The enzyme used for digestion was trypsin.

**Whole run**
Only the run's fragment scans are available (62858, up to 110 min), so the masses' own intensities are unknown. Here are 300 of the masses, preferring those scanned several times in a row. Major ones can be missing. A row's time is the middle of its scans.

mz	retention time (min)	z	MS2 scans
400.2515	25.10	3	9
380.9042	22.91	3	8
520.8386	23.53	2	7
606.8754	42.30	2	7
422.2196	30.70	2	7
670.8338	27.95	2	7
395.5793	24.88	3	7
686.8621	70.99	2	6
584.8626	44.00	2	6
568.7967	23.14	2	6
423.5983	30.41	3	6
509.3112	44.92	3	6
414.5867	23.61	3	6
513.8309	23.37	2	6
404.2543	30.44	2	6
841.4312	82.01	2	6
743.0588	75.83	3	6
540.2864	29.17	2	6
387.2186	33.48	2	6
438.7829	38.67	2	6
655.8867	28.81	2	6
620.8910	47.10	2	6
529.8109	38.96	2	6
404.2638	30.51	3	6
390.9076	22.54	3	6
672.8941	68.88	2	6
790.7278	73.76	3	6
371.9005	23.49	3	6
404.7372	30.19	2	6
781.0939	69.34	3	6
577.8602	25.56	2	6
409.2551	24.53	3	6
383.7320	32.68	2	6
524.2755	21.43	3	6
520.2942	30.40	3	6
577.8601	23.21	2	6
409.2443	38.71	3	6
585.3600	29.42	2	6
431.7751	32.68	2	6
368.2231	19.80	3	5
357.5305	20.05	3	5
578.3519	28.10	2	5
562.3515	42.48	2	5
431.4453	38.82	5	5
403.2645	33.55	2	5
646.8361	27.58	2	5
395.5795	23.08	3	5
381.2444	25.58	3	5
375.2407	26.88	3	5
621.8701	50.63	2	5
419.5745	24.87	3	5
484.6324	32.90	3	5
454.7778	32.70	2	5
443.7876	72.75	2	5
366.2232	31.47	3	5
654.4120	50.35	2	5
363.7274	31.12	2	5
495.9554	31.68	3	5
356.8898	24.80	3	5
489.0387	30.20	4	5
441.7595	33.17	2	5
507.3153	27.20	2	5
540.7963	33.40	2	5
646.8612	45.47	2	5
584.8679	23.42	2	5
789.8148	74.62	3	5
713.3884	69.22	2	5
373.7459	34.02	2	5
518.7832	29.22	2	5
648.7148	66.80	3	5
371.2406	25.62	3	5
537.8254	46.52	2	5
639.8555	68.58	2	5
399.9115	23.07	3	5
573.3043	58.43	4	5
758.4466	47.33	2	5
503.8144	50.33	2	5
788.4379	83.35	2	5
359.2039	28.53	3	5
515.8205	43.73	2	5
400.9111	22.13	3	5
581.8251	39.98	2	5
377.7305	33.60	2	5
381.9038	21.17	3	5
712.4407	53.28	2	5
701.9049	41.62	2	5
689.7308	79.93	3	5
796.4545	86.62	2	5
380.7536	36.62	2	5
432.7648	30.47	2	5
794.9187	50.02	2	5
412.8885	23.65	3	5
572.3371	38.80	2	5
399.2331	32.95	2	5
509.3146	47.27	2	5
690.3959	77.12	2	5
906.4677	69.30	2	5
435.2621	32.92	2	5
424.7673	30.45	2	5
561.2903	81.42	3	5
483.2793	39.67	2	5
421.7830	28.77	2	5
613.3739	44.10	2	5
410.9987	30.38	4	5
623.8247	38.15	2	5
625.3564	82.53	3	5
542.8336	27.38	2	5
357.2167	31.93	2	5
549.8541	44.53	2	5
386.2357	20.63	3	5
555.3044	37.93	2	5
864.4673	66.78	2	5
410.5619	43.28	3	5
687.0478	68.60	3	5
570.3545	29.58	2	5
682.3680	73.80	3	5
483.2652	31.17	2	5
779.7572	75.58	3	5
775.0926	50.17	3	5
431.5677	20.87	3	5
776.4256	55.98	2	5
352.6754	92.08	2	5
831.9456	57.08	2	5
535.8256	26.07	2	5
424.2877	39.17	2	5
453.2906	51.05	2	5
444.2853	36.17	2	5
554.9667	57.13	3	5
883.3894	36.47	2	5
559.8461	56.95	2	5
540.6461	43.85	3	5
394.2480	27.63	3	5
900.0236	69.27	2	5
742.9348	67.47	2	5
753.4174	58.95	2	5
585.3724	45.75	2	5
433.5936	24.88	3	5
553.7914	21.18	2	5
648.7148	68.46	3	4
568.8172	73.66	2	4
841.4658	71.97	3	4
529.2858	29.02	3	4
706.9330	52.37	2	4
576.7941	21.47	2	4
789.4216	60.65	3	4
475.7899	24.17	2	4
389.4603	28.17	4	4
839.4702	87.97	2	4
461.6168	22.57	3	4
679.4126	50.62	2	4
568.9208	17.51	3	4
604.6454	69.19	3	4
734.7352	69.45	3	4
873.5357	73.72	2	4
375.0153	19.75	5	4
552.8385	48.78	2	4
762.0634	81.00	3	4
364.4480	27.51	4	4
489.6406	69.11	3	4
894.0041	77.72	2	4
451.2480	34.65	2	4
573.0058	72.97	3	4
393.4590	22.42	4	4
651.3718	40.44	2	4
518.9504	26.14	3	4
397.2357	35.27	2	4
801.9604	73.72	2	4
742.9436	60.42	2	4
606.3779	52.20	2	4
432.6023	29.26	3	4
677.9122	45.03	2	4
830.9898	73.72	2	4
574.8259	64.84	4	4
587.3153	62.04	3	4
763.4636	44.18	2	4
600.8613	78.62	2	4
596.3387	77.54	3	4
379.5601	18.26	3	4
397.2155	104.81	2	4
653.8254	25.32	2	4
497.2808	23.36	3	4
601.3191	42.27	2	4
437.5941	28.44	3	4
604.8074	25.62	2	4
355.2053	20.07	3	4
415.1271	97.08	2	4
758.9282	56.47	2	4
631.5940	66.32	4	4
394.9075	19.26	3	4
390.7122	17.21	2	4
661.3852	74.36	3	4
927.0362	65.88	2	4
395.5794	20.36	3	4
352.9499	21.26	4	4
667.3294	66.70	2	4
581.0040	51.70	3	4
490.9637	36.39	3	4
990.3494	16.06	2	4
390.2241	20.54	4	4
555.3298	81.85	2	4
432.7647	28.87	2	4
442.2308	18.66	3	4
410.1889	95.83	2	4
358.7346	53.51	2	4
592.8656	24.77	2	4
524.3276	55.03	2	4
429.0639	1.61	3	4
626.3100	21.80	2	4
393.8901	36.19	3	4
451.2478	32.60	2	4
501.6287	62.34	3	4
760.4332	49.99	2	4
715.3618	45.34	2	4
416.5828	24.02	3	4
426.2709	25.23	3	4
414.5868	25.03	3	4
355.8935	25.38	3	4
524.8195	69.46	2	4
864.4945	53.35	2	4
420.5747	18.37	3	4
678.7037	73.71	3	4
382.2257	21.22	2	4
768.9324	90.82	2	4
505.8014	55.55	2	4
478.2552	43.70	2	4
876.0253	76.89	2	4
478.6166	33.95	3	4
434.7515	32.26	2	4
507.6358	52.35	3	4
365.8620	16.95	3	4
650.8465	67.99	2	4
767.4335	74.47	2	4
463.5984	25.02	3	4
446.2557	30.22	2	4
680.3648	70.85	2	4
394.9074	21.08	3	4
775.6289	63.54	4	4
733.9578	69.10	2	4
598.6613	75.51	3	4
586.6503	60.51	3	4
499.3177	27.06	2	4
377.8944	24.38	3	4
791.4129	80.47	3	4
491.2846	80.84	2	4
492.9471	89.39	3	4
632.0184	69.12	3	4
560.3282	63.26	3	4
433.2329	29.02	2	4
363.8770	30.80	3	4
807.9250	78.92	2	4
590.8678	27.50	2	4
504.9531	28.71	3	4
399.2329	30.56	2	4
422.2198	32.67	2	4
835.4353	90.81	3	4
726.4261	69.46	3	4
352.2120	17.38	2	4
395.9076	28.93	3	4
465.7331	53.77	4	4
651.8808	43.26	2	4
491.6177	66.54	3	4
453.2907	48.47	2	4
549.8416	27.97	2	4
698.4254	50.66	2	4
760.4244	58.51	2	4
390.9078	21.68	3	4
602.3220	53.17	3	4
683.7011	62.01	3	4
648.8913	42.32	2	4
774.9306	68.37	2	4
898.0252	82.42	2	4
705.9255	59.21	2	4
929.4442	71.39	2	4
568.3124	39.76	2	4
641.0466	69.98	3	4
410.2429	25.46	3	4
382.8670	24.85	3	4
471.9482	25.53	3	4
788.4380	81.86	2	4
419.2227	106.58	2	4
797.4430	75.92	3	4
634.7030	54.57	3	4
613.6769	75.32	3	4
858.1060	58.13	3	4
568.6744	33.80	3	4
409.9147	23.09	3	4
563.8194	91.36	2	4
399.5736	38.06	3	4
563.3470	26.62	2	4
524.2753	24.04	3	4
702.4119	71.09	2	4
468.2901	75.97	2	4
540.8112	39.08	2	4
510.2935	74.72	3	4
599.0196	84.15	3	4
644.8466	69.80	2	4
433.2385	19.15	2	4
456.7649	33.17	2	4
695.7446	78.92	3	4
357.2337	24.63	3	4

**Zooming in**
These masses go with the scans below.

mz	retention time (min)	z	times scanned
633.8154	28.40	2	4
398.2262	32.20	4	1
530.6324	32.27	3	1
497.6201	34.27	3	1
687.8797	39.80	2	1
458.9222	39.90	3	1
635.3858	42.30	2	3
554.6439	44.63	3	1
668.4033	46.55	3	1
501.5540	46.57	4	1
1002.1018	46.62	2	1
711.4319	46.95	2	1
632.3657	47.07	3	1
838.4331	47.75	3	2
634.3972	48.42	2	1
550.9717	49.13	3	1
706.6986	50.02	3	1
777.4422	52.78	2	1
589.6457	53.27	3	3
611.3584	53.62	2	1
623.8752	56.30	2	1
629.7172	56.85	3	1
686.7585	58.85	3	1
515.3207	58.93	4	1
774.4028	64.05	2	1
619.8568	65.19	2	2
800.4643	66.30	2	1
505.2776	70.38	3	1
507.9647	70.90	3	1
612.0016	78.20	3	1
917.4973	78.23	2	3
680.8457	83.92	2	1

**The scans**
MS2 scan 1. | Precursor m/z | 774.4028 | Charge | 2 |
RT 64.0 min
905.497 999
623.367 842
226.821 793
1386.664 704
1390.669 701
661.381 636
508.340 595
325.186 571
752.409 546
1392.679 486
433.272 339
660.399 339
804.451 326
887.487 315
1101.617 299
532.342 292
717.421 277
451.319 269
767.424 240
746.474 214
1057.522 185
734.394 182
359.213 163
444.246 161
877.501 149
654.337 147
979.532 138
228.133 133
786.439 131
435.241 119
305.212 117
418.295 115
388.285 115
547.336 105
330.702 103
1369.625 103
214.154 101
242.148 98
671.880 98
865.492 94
Peak labels:
whole tag: 305.212
b3: 654.337
b4: 767.424
y9: 1057.522
Ranking:
1. (+304.21)-GEYLFSGSVER [good]

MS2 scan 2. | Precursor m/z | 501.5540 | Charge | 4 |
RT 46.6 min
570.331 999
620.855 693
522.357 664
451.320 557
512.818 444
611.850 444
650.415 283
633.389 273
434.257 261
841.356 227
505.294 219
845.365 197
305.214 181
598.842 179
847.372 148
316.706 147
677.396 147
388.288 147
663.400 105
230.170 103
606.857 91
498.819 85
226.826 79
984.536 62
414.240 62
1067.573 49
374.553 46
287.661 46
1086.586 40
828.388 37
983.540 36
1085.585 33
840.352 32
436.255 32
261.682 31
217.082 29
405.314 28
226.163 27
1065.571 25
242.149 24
Peak labels:
internal-DT: 217.082
y1²⁺: 226.163
internal-LQ: 242.149
y2²⁺: 261.682
whole tag: 305.214
b1: 434.257
y1: 451.320
b2: 505.294
b4²⁺: 512.818
y2: 522.357
b5²⁺: 570.331
b6-H2O²⁺: 611.850
b6²⁺: 620.855
y3-NH3: 633.389
y3: 650.415
b7²⁺: 677.396
Ranking:
1. (+304.21)-EASK(+304.21)DTLQAK(+304.21) [firm]

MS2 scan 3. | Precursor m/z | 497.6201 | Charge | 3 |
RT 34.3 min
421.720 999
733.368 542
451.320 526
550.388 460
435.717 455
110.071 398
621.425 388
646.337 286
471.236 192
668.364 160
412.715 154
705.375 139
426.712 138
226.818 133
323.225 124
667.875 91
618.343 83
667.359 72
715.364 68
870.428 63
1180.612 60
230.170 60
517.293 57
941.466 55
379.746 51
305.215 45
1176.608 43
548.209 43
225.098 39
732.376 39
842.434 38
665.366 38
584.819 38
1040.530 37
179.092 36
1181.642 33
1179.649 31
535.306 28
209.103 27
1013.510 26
Peak labels: none
Ranking: no reliable match

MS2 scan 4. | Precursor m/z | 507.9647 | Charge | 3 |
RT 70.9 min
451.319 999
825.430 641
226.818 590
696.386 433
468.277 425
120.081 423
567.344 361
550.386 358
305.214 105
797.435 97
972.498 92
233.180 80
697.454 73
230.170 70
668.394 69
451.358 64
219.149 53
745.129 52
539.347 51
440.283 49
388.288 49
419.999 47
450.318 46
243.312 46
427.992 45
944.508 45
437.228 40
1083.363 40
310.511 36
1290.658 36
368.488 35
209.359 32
Peak labels:
Imm-F: 120.081
whole tag: 305.214
a1: 440.283
y1: 451.319
b1: 468.277
a2: 539.347
y2: 550.386
b2: 567.344
a3: 668.394
b3: 696.386
y3: 697.454
a4: 797.435
b4: 825.430
a5: 944.508
b5: 972.498
Ranking:
1. (+304.21)-YVEEFVK(+304.21) [firm]

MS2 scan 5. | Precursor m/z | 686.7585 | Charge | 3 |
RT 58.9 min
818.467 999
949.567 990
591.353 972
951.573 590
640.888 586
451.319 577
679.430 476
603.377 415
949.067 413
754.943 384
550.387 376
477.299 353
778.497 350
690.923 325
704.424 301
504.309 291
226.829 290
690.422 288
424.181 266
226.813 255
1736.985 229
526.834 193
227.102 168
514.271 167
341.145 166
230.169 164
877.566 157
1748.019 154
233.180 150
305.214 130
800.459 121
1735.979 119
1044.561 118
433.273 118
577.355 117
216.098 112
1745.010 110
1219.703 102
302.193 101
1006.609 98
Peak labels:
whole tag: 305.214
y1: 451.319
b3²⁺: 477.299
b4²⁺: 526.834
y2: 550.387
b5²⁺: 591.353
b6²⁺: 640.888
y3: 679.430
b7²⁺: 690.422
b7²⁺ iso1: 690.923
b8²⁺: 754.943
y4: 778.497
y5: 877.566
y6: 1006.609
Ranking:
1. (+304.21)-K(+304.21)SEVEVVEVK(+304.21) [firm]

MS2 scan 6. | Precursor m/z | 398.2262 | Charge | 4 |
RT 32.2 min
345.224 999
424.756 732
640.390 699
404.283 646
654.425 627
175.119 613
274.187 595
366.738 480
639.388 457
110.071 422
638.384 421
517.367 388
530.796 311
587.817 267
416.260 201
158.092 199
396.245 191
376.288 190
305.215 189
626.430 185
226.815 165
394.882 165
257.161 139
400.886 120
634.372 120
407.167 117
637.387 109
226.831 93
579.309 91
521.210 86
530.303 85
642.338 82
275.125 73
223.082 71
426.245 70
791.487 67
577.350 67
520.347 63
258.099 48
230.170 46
Peak labels:
Imm-H: 110.071
y1-NH3: 158.092
y1: 175.119
y2-NH3: 257.161
y2: 274.187
internal-HH: 275.125
whole tag: 305.215
y3: 345.224
a1: 376.288
b4²⁺: 396.245
b1: 404.283
internal-HGPD: 407.167
y4: 416.260
b5²⁺: 424.756
b2: 517.367
y5: 530.303
b7²⁺: 530.796
b8-NH3²⁺: 579.309
b8²⁺: 587.817
a3: 626.430
b3: 654.425
b4: 791.487
Ranking:
1. (+304.21)-VLHHGPDNAAVR [firm]

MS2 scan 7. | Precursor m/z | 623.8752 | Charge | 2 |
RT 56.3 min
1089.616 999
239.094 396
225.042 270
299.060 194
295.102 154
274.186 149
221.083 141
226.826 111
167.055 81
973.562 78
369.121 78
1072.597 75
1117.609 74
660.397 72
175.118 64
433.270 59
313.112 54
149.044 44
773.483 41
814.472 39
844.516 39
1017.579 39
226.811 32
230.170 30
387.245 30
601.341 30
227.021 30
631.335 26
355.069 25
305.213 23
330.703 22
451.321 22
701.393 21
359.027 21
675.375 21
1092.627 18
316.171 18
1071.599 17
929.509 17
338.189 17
Peak labels:
y1: 175.118
y2: 274.186
whole tag: 305.213
b1: 433.270
b3: 660.397
y6: 701.393
b4: 773.483
y7: 814.472
b5: 844.516
b6: 973.562
Ranking:
1. (+304.21)-QINIAEVR [firm]

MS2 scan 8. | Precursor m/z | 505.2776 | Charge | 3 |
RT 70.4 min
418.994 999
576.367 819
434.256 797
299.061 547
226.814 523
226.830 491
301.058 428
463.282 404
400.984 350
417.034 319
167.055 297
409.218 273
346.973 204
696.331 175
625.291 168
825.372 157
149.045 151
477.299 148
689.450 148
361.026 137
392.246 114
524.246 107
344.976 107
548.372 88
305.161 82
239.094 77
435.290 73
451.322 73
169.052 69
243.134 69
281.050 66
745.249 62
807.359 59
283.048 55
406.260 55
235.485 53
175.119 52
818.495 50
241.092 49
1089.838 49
Peak labels:
y1: 175.119
y2-NH3: 305.161
b1: 392.246
y3: 409.218
a2: 435.290
b2: 463.282
y4: 524.246
a3: 548.372
b3: 576.367
y5: 625.291
b4: 689.450
y6: 696.331
y7-H2O: 807.359
b5: 818.495
y7: 825.372
Ranking:
1. (+304.21)-SALIEATDSFR [firm]

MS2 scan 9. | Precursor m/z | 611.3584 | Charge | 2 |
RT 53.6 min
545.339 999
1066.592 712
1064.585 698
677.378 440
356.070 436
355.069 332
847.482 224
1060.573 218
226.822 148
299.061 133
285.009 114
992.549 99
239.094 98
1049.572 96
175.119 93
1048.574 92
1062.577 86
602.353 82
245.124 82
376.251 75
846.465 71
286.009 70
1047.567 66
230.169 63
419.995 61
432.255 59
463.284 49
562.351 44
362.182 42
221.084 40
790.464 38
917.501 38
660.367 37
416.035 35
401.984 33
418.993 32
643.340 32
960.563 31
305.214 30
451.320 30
Peak labels:
y1: 175.119
y2-NH3: 245.124
whole tag: 305.214
b1: 376.251
y4: 432.255
b2: 463.284
y5: 545.339
b3: 562.351
precursor-H2O²⁺: 602.353
y6-NH3: 643.340
y6: 660.367
b4: 677.378
b5: 790.464
y8: 846.465
b6: 847.482
b7: 960.563
Ranking:
1. (+304.21)-ASVDIGISR [firm]

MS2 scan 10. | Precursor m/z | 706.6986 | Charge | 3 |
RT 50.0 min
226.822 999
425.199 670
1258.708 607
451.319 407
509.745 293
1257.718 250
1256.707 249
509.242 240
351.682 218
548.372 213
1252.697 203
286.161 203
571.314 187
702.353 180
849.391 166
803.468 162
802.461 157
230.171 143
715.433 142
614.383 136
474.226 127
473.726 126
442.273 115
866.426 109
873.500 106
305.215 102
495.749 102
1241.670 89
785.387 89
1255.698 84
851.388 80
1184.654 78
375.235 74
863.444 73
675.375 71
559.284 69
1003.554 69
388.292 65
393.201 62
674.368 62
Peak labels:
b2²⁺: 286.161
whole tag: 305.215
b3²⁺: 351.682
b4²⁺: 425.199
b1: 442.273
y1: 451.319
b5²⁺: 473.726
b5²⁺ iso1: 474.226
b6²⁺: 509.242
b6²⁺ iso1: 509.745
b2: 571.314
y2: 614.383
b3: 702.353
y3: 715.433
y4: 802.461
y4 iso1: 803.468
b4: 849.391
y5: 873.500
Ranking:
1. (+304.21)-HEMM(+15.99)PAVEASTYK(+304.21) [firm]

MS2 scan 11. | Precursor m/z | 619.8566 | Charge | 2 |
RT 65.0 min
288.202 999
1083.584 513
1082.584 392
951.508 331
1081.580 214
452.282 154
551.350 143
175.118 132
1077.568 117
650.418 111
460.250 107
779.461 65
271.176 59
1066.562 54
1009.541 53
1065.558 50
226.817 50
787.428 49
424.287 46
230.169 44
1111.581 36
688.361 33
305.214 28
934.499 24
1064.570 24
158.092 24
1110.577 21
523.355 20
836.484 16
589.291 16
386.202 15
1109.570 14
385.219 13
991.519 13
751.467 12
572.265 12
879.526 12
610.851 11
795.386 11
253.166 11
Peak labels:
y1-NH3: 158.092
y1: 175.118
y2-NH3: 271.176
y2: 288.202
whole tag: 305.214
y3-H2O: 385.219
y3-NH3: 386.202
a1: 424.287
b1: 452.282
y4: 460.250
a2: 523.355
b2: 551.350
y5-NH3: 572.265
y5: 589.291
precursor-H2O²⁺: 610.851
b3: 650.418
y6: 688.361
a4: 751.467
b4: 779.461
y7: 787.428
b5: 836.484
b6: 951.508
Ranking:
1. (+304.21)-FVVEGDLR [firm]

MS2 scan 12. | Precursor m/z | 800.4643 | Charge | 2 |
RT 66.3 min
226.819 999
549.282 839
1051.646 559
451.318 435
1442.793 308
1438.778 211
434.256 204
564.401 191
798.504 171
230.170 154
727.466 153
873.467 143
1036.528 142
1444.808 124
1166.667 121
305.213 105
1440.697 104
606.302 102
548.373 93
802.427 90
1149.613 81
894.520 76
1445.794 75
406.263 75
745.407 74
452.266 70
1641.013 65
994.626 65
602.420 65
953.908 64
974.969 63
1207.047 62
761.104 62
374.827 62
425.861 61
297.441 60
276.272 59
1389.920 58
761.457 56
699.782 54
Peak labels:
whole tag: 305.213
a1: 406.263
b1: 434.256
y1: 451.318
b2: 549.282
y2: 564.401
b3: 606.302
y3: 727.466
y4: 798.504
b5: 802.427
b6: 873.467
y6: 994.626
b7: 1036.528
y7: 1051.646
b8: 1149.613
y8: 1166.667
Ranking:
1. (+304.21)-EN(+0.98)GPVAYLK(+304.21) [firm]

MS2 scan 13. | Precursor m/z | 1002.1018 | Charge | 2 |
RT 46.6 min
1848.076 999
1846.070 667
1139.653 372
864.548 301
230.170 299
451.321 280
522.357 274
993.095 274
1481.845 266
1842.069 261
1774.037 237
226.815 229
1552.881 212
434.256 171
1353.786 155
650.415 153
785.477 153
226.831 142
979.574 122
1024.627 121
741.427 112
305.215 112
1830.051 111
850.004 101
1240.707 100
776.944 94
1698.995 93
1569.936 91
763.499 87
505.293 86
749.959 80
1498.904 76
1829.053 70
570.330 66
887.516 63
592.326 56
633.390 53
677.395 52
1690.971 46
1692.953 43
The same neutral mass as scan 2, in a different charge state and at about the same time. The peaks in common include that scan's b1, b2, b5²⁺, b7²⁺, y1, y2 and y3.
Peak labels:
whole tag: 305.215
b1: 434.256
y1: 451.321
b2: 505.293
y2: 522.357
b5²⁺: 570.330
b3: 592.326
y3-NH3: 633.390
y3: 650.415
b7²⁺: 677.395
b8²⁺: 741.427
y8²⁺: 749.959
y4: 763.499
b9²⁺: 776.944
y9²⁺: 785.477
y5: 864.548
y6: 979.574
precursor-H2O²⁺: 993.095
b4: 1024.627
b5: 1139.653
b6: 1240.707
b7: 1353.786
b8: 1481.845
y8: 1498.904
b9: 1552.881
y9: 1569.936
Ranking:
1. (+304.21)-EASK(+304.21)DTLQAK(+304.21) [firm]

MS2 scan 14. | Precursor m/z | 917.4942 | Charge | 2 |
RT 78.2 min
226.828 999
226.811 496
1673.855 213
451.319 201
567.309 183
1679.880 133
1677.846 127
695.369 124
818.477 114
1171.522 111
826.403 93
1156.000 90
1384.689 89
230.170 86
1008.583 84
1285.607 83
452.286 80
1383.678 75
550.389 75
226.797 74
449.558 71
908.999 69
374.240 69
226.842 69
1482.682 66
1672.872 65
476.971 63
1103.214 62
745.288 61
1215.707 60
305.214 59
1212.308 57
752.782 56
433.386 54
Peak labels:
whole tag: 305.214
y1: 451.319
b1: 452.286
y2: 550.389
b2: 567.309
b3: 695.369
b4: 826.403
y6: 1008.583
b7: 1171.522
b9: 1383.678
b9 iso1: 1384.689
Ranking:
1. (+304.21)-FDQMTEDLVK(+304.21) [firm]

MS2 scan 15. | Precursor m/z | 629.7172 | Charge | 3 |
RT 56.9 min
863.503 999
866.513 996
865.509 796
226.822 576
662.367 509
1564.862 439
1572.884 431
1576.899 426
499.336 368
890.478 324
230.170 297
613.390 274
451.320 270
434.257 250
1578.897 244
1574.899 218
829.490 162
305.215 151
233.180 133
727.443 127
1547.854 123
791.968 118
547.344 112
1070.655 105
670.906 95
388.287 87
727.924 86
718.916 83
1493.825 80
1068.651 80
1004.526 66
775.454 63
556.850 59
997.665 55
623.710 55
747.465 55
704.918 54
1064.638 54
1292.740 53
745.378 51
Peak labels:
whole tag: 305.215
b1: 434.257
y1: 451.320
y3²⁺: 499.336
b2: 547.344
y4²⁺: 556.850
y5²⁺: 613.390
precursor-H2O³⁺: 623.710
b3: 662.367
y6²⁺: 670.906
b7²⁺: 718.916
y7²⁺: 727.443
b4: 775.454
b5: 890.478
y3: 997.665
b6: 1004.526
Ranking:
1. (+304.21)-ELDLDNK(+304.21)K(+304.21) [firm]

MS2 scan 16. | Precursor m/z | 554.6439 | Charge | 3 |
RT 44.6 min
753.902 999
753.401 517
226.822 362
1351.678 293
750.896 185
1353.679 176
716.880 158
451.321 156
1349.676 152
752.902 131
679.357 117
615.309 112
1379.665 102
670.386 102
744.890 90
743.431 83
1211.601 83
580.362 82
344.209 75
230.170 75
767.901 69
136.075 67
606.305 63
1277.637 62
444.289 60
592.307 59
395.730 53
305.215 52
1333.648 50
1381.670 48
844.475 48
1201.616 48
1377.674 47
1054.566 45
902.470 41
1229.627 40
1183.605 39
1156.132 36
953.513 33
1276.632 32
Peak labels:
Imm-Y: 136.075
whole tag: 305.215
b3²⁺: 344.209
y1: 451.321
y2: 580.362
y7-H2O²⁺: 592.307
b7²⁺: 606.305
b3-NH3: 670.386
y3: 743.431
y4: 844.475
b5-NH3: 902.470
y7-H2O: 1183.605
y7: 1201.616
b7: 1211.601
Ranking:
1. (+304.21)-RPEMTYEK(+304.21) [firm]

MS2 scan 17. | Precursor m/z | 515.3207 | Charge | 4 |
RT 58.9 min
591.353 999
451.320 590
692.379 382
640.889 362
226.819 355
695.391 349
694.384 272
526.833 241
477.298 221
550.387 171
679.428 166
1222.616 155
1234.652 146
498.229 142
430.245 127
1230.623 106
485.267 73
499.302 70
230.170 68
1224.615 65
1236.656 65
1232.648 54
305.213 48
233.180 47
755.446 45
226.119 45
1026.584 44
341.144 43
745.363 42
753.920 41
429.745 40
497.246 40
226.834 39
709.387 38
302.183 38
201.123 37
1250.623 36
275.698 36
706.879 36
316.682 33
Same neutral mass as scan 5, in a different charge state and at about the same time. The peaks in common include that scan's b3²⁺, b4²⁺, b5²⁺, b6²⁺, y1, y2 and y3.
Peak labels:
y2²⁺: 275.698
whole tag: 305.213
y1: 451.320
b3²⁺: 477.298
b4²⁺: 526.833
y2: 550.387
b5²⁺: 591.353
b6²⁺: 640.889
y3: 679.428
Ranking:
1. (+304.21)-K(+304.21)SEVEVVEVK(+304.21) [firm]

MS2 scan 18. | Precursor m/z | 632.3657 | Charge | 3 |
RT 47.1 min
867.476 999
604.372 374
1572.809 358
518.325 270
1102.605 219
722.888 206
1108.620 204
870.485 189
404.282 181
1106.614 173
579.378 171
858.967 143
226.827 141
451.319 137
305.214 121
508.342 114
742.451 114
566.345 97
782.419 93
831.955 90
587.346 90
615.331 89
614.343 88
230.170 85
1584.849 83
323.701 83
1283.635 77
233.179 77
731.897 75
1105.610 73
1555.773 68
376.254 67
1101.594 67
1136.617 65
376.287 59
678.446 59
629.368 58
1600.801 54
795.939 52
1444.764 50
Peak labels:
whole tag: 305.214
b4²⁺: 323.701
b1: 376.254
y1: 451.319
y2: 566.345
b4-NH3: 629.368
b12²⁺: 722.888
b5-NH3: 742.451
y4: 782.419
y8: 1136.617
b12: 1444.764
Ranking:
1. (+304.21)-AGGRLPASVSEDK(+304.21) [firm]

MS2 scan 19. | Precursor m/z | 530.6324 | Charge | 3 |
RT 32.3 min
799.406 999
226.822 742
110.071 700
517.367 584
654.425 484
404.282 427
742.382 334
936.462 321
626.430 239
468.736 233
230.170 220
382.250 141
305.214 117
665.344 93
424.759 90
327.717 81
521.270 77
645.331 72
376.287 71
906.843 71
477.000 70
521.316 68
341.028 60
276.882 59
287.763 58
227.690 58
The same neutral mass as scan 6, in a different charge state and at about the same time. Shared peaks include scan 6's b1, b2, b3 and b5²⁺.
Peak labels:
Imm-H: 110.071
whole tag: 305.214
b3²⁺: 327.717
a1: 376.287
b1: 404.282
b5²⁺: 424.759
y9²⁺: 468.736
b2: 517.367
a3: 626.430
y6: 645.331
b3: 654.425
y7: 742.382
y8: 799.406
y9: 936.462
Ranking:
1. (+304.21)-VLHHGPDNAAVR [firm]

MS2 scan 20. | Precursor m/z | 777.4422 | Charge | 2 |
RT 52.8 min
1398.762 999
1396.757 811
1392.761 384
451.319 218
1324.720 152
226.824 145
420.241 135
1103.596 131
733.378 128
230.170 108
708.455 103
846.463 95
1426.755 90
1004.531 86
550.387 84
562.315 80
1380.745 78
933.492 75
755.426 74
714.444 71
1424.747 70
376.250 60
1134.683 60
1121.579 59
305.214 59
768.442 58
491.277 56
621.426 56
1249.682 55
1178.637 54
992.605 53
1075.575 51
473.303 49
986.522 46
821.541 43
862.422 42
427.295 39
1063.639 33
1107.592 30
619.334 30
Peak labels:
whole tag: 305.214
b1: 376.250
y1: 451.319
b3: 619.334
precursor-H2O²⁺: 768.442
b5: 862.422
y7: 1178.637
Ranking:
1. (+304.21)-ANEENQIK(+304.21) [tentative]
Likely co-fragmented peptide: (+304.21)-DAAGNLSAVK(+304.21) [z=2] - b2 491.277, y2 550.387, b3 562.315, y3 621.426, y4 708.455, b5 733.378, y5 821.541, b6 846.463, b7 933.492, y7 992.605, b8 1004.531, y8 1063.639, b9 1103.596, y9 1134.683

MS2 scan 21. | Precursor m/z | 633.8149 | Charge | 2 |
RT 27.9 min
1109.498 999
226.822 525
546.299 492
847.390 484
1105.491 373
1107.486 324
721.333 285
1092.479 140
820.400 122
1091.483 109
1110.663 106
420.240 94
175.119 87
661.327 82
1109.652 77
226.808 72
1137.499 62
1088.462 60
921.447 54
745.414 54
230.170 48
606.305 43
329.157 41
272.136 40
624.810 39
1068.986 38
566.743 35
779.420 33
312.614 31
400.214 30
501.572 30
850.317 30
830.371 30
Peak labels:
y1: 175.119
y2-NH3: 272.136
y3-NH3: 329.157
b1: 420.240
y5: 546.299
b3: 606.305
precursor-H2O²⁺: 624.810
y6: 661.327
b4: 721.333
b5: 820.400
y8-NH3: 830.371
y8: 847.390
b6: 921.447
Ranking:
1. (+304.21)-N(+0.98)GEDVTGNR [firm]

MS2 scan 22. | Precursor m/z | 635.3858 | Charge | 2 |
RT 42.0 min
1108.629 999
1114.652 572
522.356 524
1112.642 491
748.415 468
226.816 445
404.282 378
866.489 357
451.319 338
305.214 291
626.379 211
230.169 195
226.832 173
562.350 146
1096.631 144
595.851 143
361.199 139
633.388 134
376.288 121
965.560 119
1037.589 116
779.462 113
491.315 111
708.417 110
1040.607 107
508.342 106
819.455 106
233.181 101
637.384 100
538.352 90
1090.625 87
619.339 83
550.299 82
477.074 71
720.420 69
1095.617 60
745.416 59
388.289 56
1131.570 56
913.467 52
Peak labels:
whole tag: 305.214
a1: 376.288
b1: 404.282
y1: 451.319
b2: 491.315
y2: 522.356
b3: 562.350
precursor-H2O²⁺: 626.379
b4: 633.388
y3: 637.384
y4: 708.417
a5: 720.420
b5: 748.415
y5: 779.462
b6: 819.455
y6: 866.489
Ranking:
1. (+304.21)-VSAADAK(+304.21) [firm]

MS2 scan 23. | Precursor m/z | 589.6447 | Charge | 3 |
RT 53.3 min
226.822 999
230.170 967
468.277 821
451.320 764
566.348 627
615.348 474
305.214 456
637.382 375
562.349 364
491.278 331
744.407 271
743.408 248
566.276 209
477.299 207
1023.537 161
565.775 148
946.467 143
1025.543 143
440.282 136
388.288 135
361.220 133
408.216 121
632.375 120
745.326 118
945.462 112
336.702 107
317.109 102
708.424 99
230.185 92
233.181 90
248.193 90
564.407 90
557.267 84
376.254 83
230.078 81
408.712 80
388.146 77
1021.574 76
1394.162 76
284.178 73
Peak labels:
whole tag: 305.214
internal-SDN: 317.109
internal-SDNA: 388.146
a1: 440.282
y1: 451.320
b1: 468.277
y2: 566.348
b2: 615.348
y3: 637.382
y4: 708.424
b3: 743.408
b5: 945.462
Ranking:
1. (+304.21)-YFQSDNAADK(+304.21) [firm]

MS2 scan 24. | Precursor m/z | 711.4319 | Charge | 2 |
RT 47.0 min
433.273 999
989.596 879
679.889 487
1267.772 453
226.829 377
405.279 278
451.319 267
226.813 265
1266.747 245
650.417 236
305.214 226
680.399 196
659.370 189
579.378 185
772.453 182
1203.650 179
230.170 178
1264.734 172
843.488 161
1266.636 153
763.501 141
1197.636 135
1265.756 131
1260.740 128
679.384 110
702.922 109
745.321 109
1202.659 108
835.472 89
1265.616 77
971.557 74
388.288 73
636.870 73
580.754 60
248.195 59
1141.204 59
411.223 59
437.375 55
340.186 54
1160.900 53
Peak labels:
whole tag: 305.214
internal-PEL: 340.186
a1: 405.279
internal-PELA: 411.223
b1: 433.273
y1: 451.319
y2: 579.378
y3: 650.417
b3: 659.370
precursor-NH3²⁺: 702.922
y4: 763.501
b4: 772.453
b5: 843.488
b6: 971.557
y6: 989.596
Ranking:
1. (+304.21)-QPELAQK(+304.21) [good]

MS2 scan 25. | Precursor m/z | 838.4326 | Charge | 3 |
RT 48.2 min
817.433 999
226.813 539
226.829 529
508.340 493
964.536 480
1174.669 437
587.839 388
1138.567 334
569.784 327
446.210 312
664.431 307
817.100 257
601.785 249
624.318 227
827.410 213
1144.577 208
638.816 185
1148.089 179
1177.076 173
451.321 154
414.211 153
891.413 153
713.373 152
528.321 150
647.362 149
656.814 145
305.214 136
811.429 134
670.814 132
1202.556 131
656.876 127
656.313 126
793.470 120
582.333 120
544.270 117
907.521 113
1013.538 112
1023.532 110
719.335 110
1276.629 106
Peak labels:
whole tag: 305.214
b5²⁺: 446.210
y1: 451.321
y2: 508.340
b7²⁺: 544.270
b3-CH4SO: 582.333
y10²⁺: 587.839
b8²⁺: 601.785
y11-H2O²⁺: 647.362
y4: 664.431
b4-CH4SO: 713.373
y5: 793.470
precursor-CH4SO³⁺: 817.100
b5-CH4SO: 827.410
b5: 891.413
y7: 907.521
y8: 964.536
b7-CH4SO: 1023.532
b8-CH4SO: 1138.567
y10: 1174.669
b8: 1202.556
Ranking:
1. (+304.21)-GM(+15.99)HMNPVDHPLGGGEGVGK(+304.21) [tentative]
2. (+304.21)-GMHM(+15.99)NPVDHPLGGGEGVGK(+304.21) [tentative]
The fragments leave the site open.

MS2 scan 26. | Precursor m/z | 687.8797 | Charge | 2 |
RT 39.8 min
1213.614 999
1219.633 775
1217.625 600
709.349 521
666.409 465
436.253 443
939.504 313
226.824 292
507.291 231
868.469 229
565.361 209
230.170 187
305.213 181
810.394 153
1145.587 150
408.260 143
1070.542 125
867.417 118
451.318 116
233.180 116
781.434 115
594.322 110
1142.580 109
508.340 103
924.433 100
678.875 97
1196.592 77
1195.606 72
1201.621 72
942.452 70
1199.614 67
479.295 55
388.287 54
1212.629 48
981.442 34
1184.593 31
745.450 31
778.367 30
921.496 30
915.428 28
Peak labels:
whole tag: 305.213
a1: 408.260
b1: 436.253
y1: 451.318
a2: 479.295
b2: 507.291
y2: 508.340
y3: 565.361
b3: 594.322
y4: 666.409
precursor-H2O²⁺: 678.875
b4: 709.349
y5: 781.434
b5: 810.394
b6: 867.417
y6: 868.469
y7-H2O: 921.496
b7: 924.433
y7: 939.504
Ranking:
1. (+304.21)-MASDTGGK(+304.21) [firm]

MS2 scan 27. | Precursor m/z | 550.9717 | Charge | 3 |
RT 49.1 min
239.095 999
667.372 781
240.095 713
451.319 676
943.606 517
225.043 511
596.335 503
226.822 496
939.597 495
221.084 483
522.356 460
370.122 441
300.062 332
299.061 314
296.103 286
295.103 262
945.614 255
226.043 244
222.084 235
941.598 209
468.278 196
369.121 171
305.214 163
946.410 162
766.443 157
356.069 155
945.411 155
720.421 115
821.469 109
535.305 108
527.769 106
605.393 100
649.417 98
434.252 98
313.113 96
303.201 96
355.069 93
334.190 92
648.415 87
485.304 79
Peak labels:
whole tag: 305.214
y1: 451.319
b1: 468.278
y2: 522.356
b2: 596.335
y3-CH4SO: 605.393
b3: 667.372
y4-CH4SO: 720.421
b4: 766.443
y5-CH4SO: 821.469
Ranking:
1. (+304.21)-YQAVTDM(+15.99)AK(+304.21) [firm]

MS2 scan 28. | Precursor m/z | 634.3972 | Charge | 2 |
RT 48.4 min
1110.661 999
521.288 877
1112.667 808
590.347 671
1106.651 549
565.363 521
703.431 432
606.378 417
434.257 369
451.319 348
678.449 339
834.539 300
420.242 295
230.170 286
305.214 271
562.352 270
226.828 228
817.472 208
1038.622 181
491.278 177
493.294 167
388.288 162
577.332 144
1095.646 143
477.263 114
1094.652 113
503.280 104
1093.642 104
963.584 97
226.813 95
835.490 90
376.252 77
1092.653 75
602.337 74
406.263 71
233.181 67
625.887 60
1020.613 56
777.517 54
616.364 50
Peak labels:
whole tag: 305.214
a1: 406.263
b1: 434.257
y1: 451.319
b2: 491.278
a3: 562.352
y3: 565.363
b3: 590.347
precursor-NH3²⁺: 625.887
y4: 678.449
b4: 703.431
y5: 777.517
b6: 817.472
y6: 834.539
Ranking:
1. (+304.21)-EGVLGGK(+304.21) [firm]

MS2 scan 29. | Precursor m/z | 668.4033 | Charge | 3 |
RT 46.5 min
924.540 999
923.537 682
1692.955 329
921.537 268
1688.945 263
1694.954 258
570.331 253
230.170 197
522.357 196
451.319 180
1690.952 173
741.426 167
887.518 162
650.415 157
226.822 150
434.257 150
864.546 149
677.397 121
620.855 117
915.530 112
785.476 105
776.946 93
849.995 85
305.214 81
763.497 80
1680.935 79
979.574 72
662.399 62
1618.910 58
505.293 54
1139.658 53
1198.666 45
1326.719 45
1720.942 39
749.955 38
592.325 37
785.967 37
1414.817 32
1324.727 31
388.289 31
Same neutral mass as scan 13, in a different charge state and at about the same time. The peaks in common include that scan's y1, y2, y3, y4, y5, y6, y8²⁺ and y9²⁺.
Peak labels:
whole tag: 305.214
b1: 434.257
y1: 451.319
b2: 505.293
y2: 522.357
b5²⁺: 570.331
b3: 592.325
b6²⁺: 620.855
y3: 650.415
precursor-H2O³⁺: 662.399
b7²⁺: 677.397
b8²⁺: 741.426
y8²⁺: 749.955
y4: 763.497
b9²⁺: 776.946
y9²⁺: 785.476
y5: 864.546
y6: 979.574
b5: 1139.658
Ranking:
1. (+304.21)-EASK(+304.21)DTLQAK(+304.21) [firm]

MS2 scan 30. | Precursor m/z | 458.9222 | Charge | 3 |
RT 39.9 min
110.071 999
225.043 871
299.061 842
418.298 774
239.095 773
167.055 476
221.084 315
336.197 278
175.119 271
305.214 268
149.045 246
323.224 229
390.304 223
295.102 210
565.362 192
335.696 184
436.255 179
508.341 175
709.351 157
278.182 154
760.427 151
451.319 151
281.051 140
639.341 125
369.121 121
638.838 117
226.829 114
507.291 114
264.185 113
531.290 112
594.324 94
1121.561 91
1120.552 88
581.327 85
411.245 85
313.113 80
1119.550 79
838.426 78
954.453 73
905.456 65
Same neutral mass as scan 26, at another charge and at about the same time. Shared peaks include that scan's b1, b2, b3, b4, y1, y2 and y3.
Peak labels:
whole tag: 305.214
b1: 436.255
y1: 451.319
b2: 507.291
y2: 508.341
y3: 565.362
b3: 594.324
b4: 709.351
Ranking:
1. (+304.21)-MASDTGGK(+304.21) [good]

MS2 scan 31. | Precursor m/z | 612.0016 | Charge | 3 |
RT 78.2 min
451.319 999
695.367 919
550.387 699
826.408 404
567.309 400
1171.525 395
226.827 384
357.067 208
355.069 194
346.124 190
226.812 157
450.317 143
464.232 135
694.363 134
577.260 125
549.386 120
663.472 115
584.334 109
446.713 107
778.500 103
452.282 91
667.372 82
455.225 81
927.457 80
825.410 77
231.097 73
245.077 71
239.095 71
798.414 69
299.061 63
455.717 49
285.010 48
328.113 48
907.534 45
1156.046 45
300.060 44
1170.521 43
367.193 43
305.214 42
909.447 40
Same neutral mass as scan 14, at another charge and at about the same time. Recurring here: that scan's b1, b2, b3, b4, b7, y1 and y2.
Peak labels:
internal-TE: 231.097
internal-ED: 245.077
whole tag: 305.214
internal-TED-H2O: 328.113
internal-TED: 346.124
y1: 451.319
b1: 452.282
y2: 550.387
b2: 567.309
y3: 663.472
a3: 667.372
b3: 695.367
y4: 778.500
a4: 798.414
b4: 826.408
y5: 907.534
b5-H2O: 909.447
b5: 927.457
b7: 1171.525
Ranking:
1. (+304.21)-FDQMTEDLVK(+304.21) [firm]

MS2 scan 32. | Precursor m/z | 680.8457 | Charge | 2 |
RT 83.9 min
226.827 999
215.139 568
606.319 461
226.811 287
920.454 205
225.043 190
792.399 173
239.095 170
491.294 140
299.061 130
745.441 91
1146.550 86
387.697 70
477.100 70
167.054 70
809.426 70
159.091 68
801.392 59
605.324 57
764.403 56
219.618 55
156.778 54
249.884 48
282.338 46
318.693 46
Peak labels:
Imm-W: 159.091
y2: 215.139
b1: 491.294
b2: 606.319
a3: 764.403
b3: 792.399
b4: 920.454
b6: 1146.550
Ranking:
1. (+304.21)-WDWQPEPV [firm]

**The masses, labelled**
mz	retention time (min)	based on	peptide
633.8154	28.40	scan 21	(+304.21)-N(+0.98)GEDVTGNR
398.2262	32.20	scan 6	(+304.21)-VLHHGPDNAAVR
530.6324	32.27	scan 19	(+304.21)-VLHHGPDNAAVR
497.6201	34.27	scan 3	unknown
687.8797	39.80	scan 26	(+304.21)-MASDTGGK(+304.21)
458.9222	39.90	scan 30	(+304.21)-MASDTGGK(+304.21)
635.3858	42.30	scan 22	(+304.21)-VSAADAK(+304.21)
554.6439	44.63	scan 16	(+304.21)-RPEMTYEK(+304.21)
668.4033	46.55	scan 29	(+304.21)-EASK(+304.21)DTLQAK(+304.21)
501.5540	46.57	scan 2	(+304.21)-EASK(+304.21)DTLQAK(+304.21)
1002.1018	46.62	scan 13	(+304.21)-EASK(+304.21)DTLQAK(+304.21)
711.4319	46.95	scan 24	(+304.21)-QPELAQK(+304.21)
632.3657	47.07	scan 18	(+304.21)-AGGRLPASVSEDK(+304.21)
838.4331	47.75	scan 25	(+304.21)-GM(+15.99)HMNPVDHPLGGGEGVGK(+304.21) (site uncertain)
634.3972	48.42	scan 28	(+304.21)-EGVLGGK(+304.21)
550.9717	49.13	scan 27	(+304.21)-YQAVTDM(+15.99)AK(+304.21)
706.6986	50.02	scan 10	(+304.21)-HEMM(+15.99)PAVEASTYK(+304.21)
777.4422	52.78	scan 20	(+304.21)-ANEENQIK(+304.21) (only a guess)
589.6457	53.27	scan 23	(+304.21)-YFQSDNAADK(+304.21)
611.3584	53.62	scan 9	(+304.21)-ASVDIGISR
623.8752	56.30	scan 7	(+304.21)-QINIAEVR
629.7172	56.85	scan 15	(+304.21)-ELDLDNK(+304.21)K(+304.21)
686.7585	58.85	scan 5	(+304.21)-K(+304.21)SEVEVVEVK(+304.21)
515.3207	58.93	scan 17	(+304.21)-K(+304.21)SEVEVVEVK(+304.21)
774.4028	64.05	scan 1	(+304.21)-GEYLFSGSVER
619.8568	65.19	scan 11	(+304.21)-FVVEGDLR
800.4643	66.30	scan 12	(+304.21)-EN(+0.98)GPVAYLK(+304.21)
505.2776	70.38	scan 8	(+304.21)-SALIEATDSFR
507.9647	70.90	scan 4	(+304.21)-YVEEFVK(+304.21)
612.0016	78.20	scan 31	(+304.21)-FDQMTEDLVK(+304.21)
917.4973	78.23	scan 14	(+304.21)-FDQMTEDLVK(+304.21)
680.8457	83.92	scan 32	(+304.21)-WDWQPEPV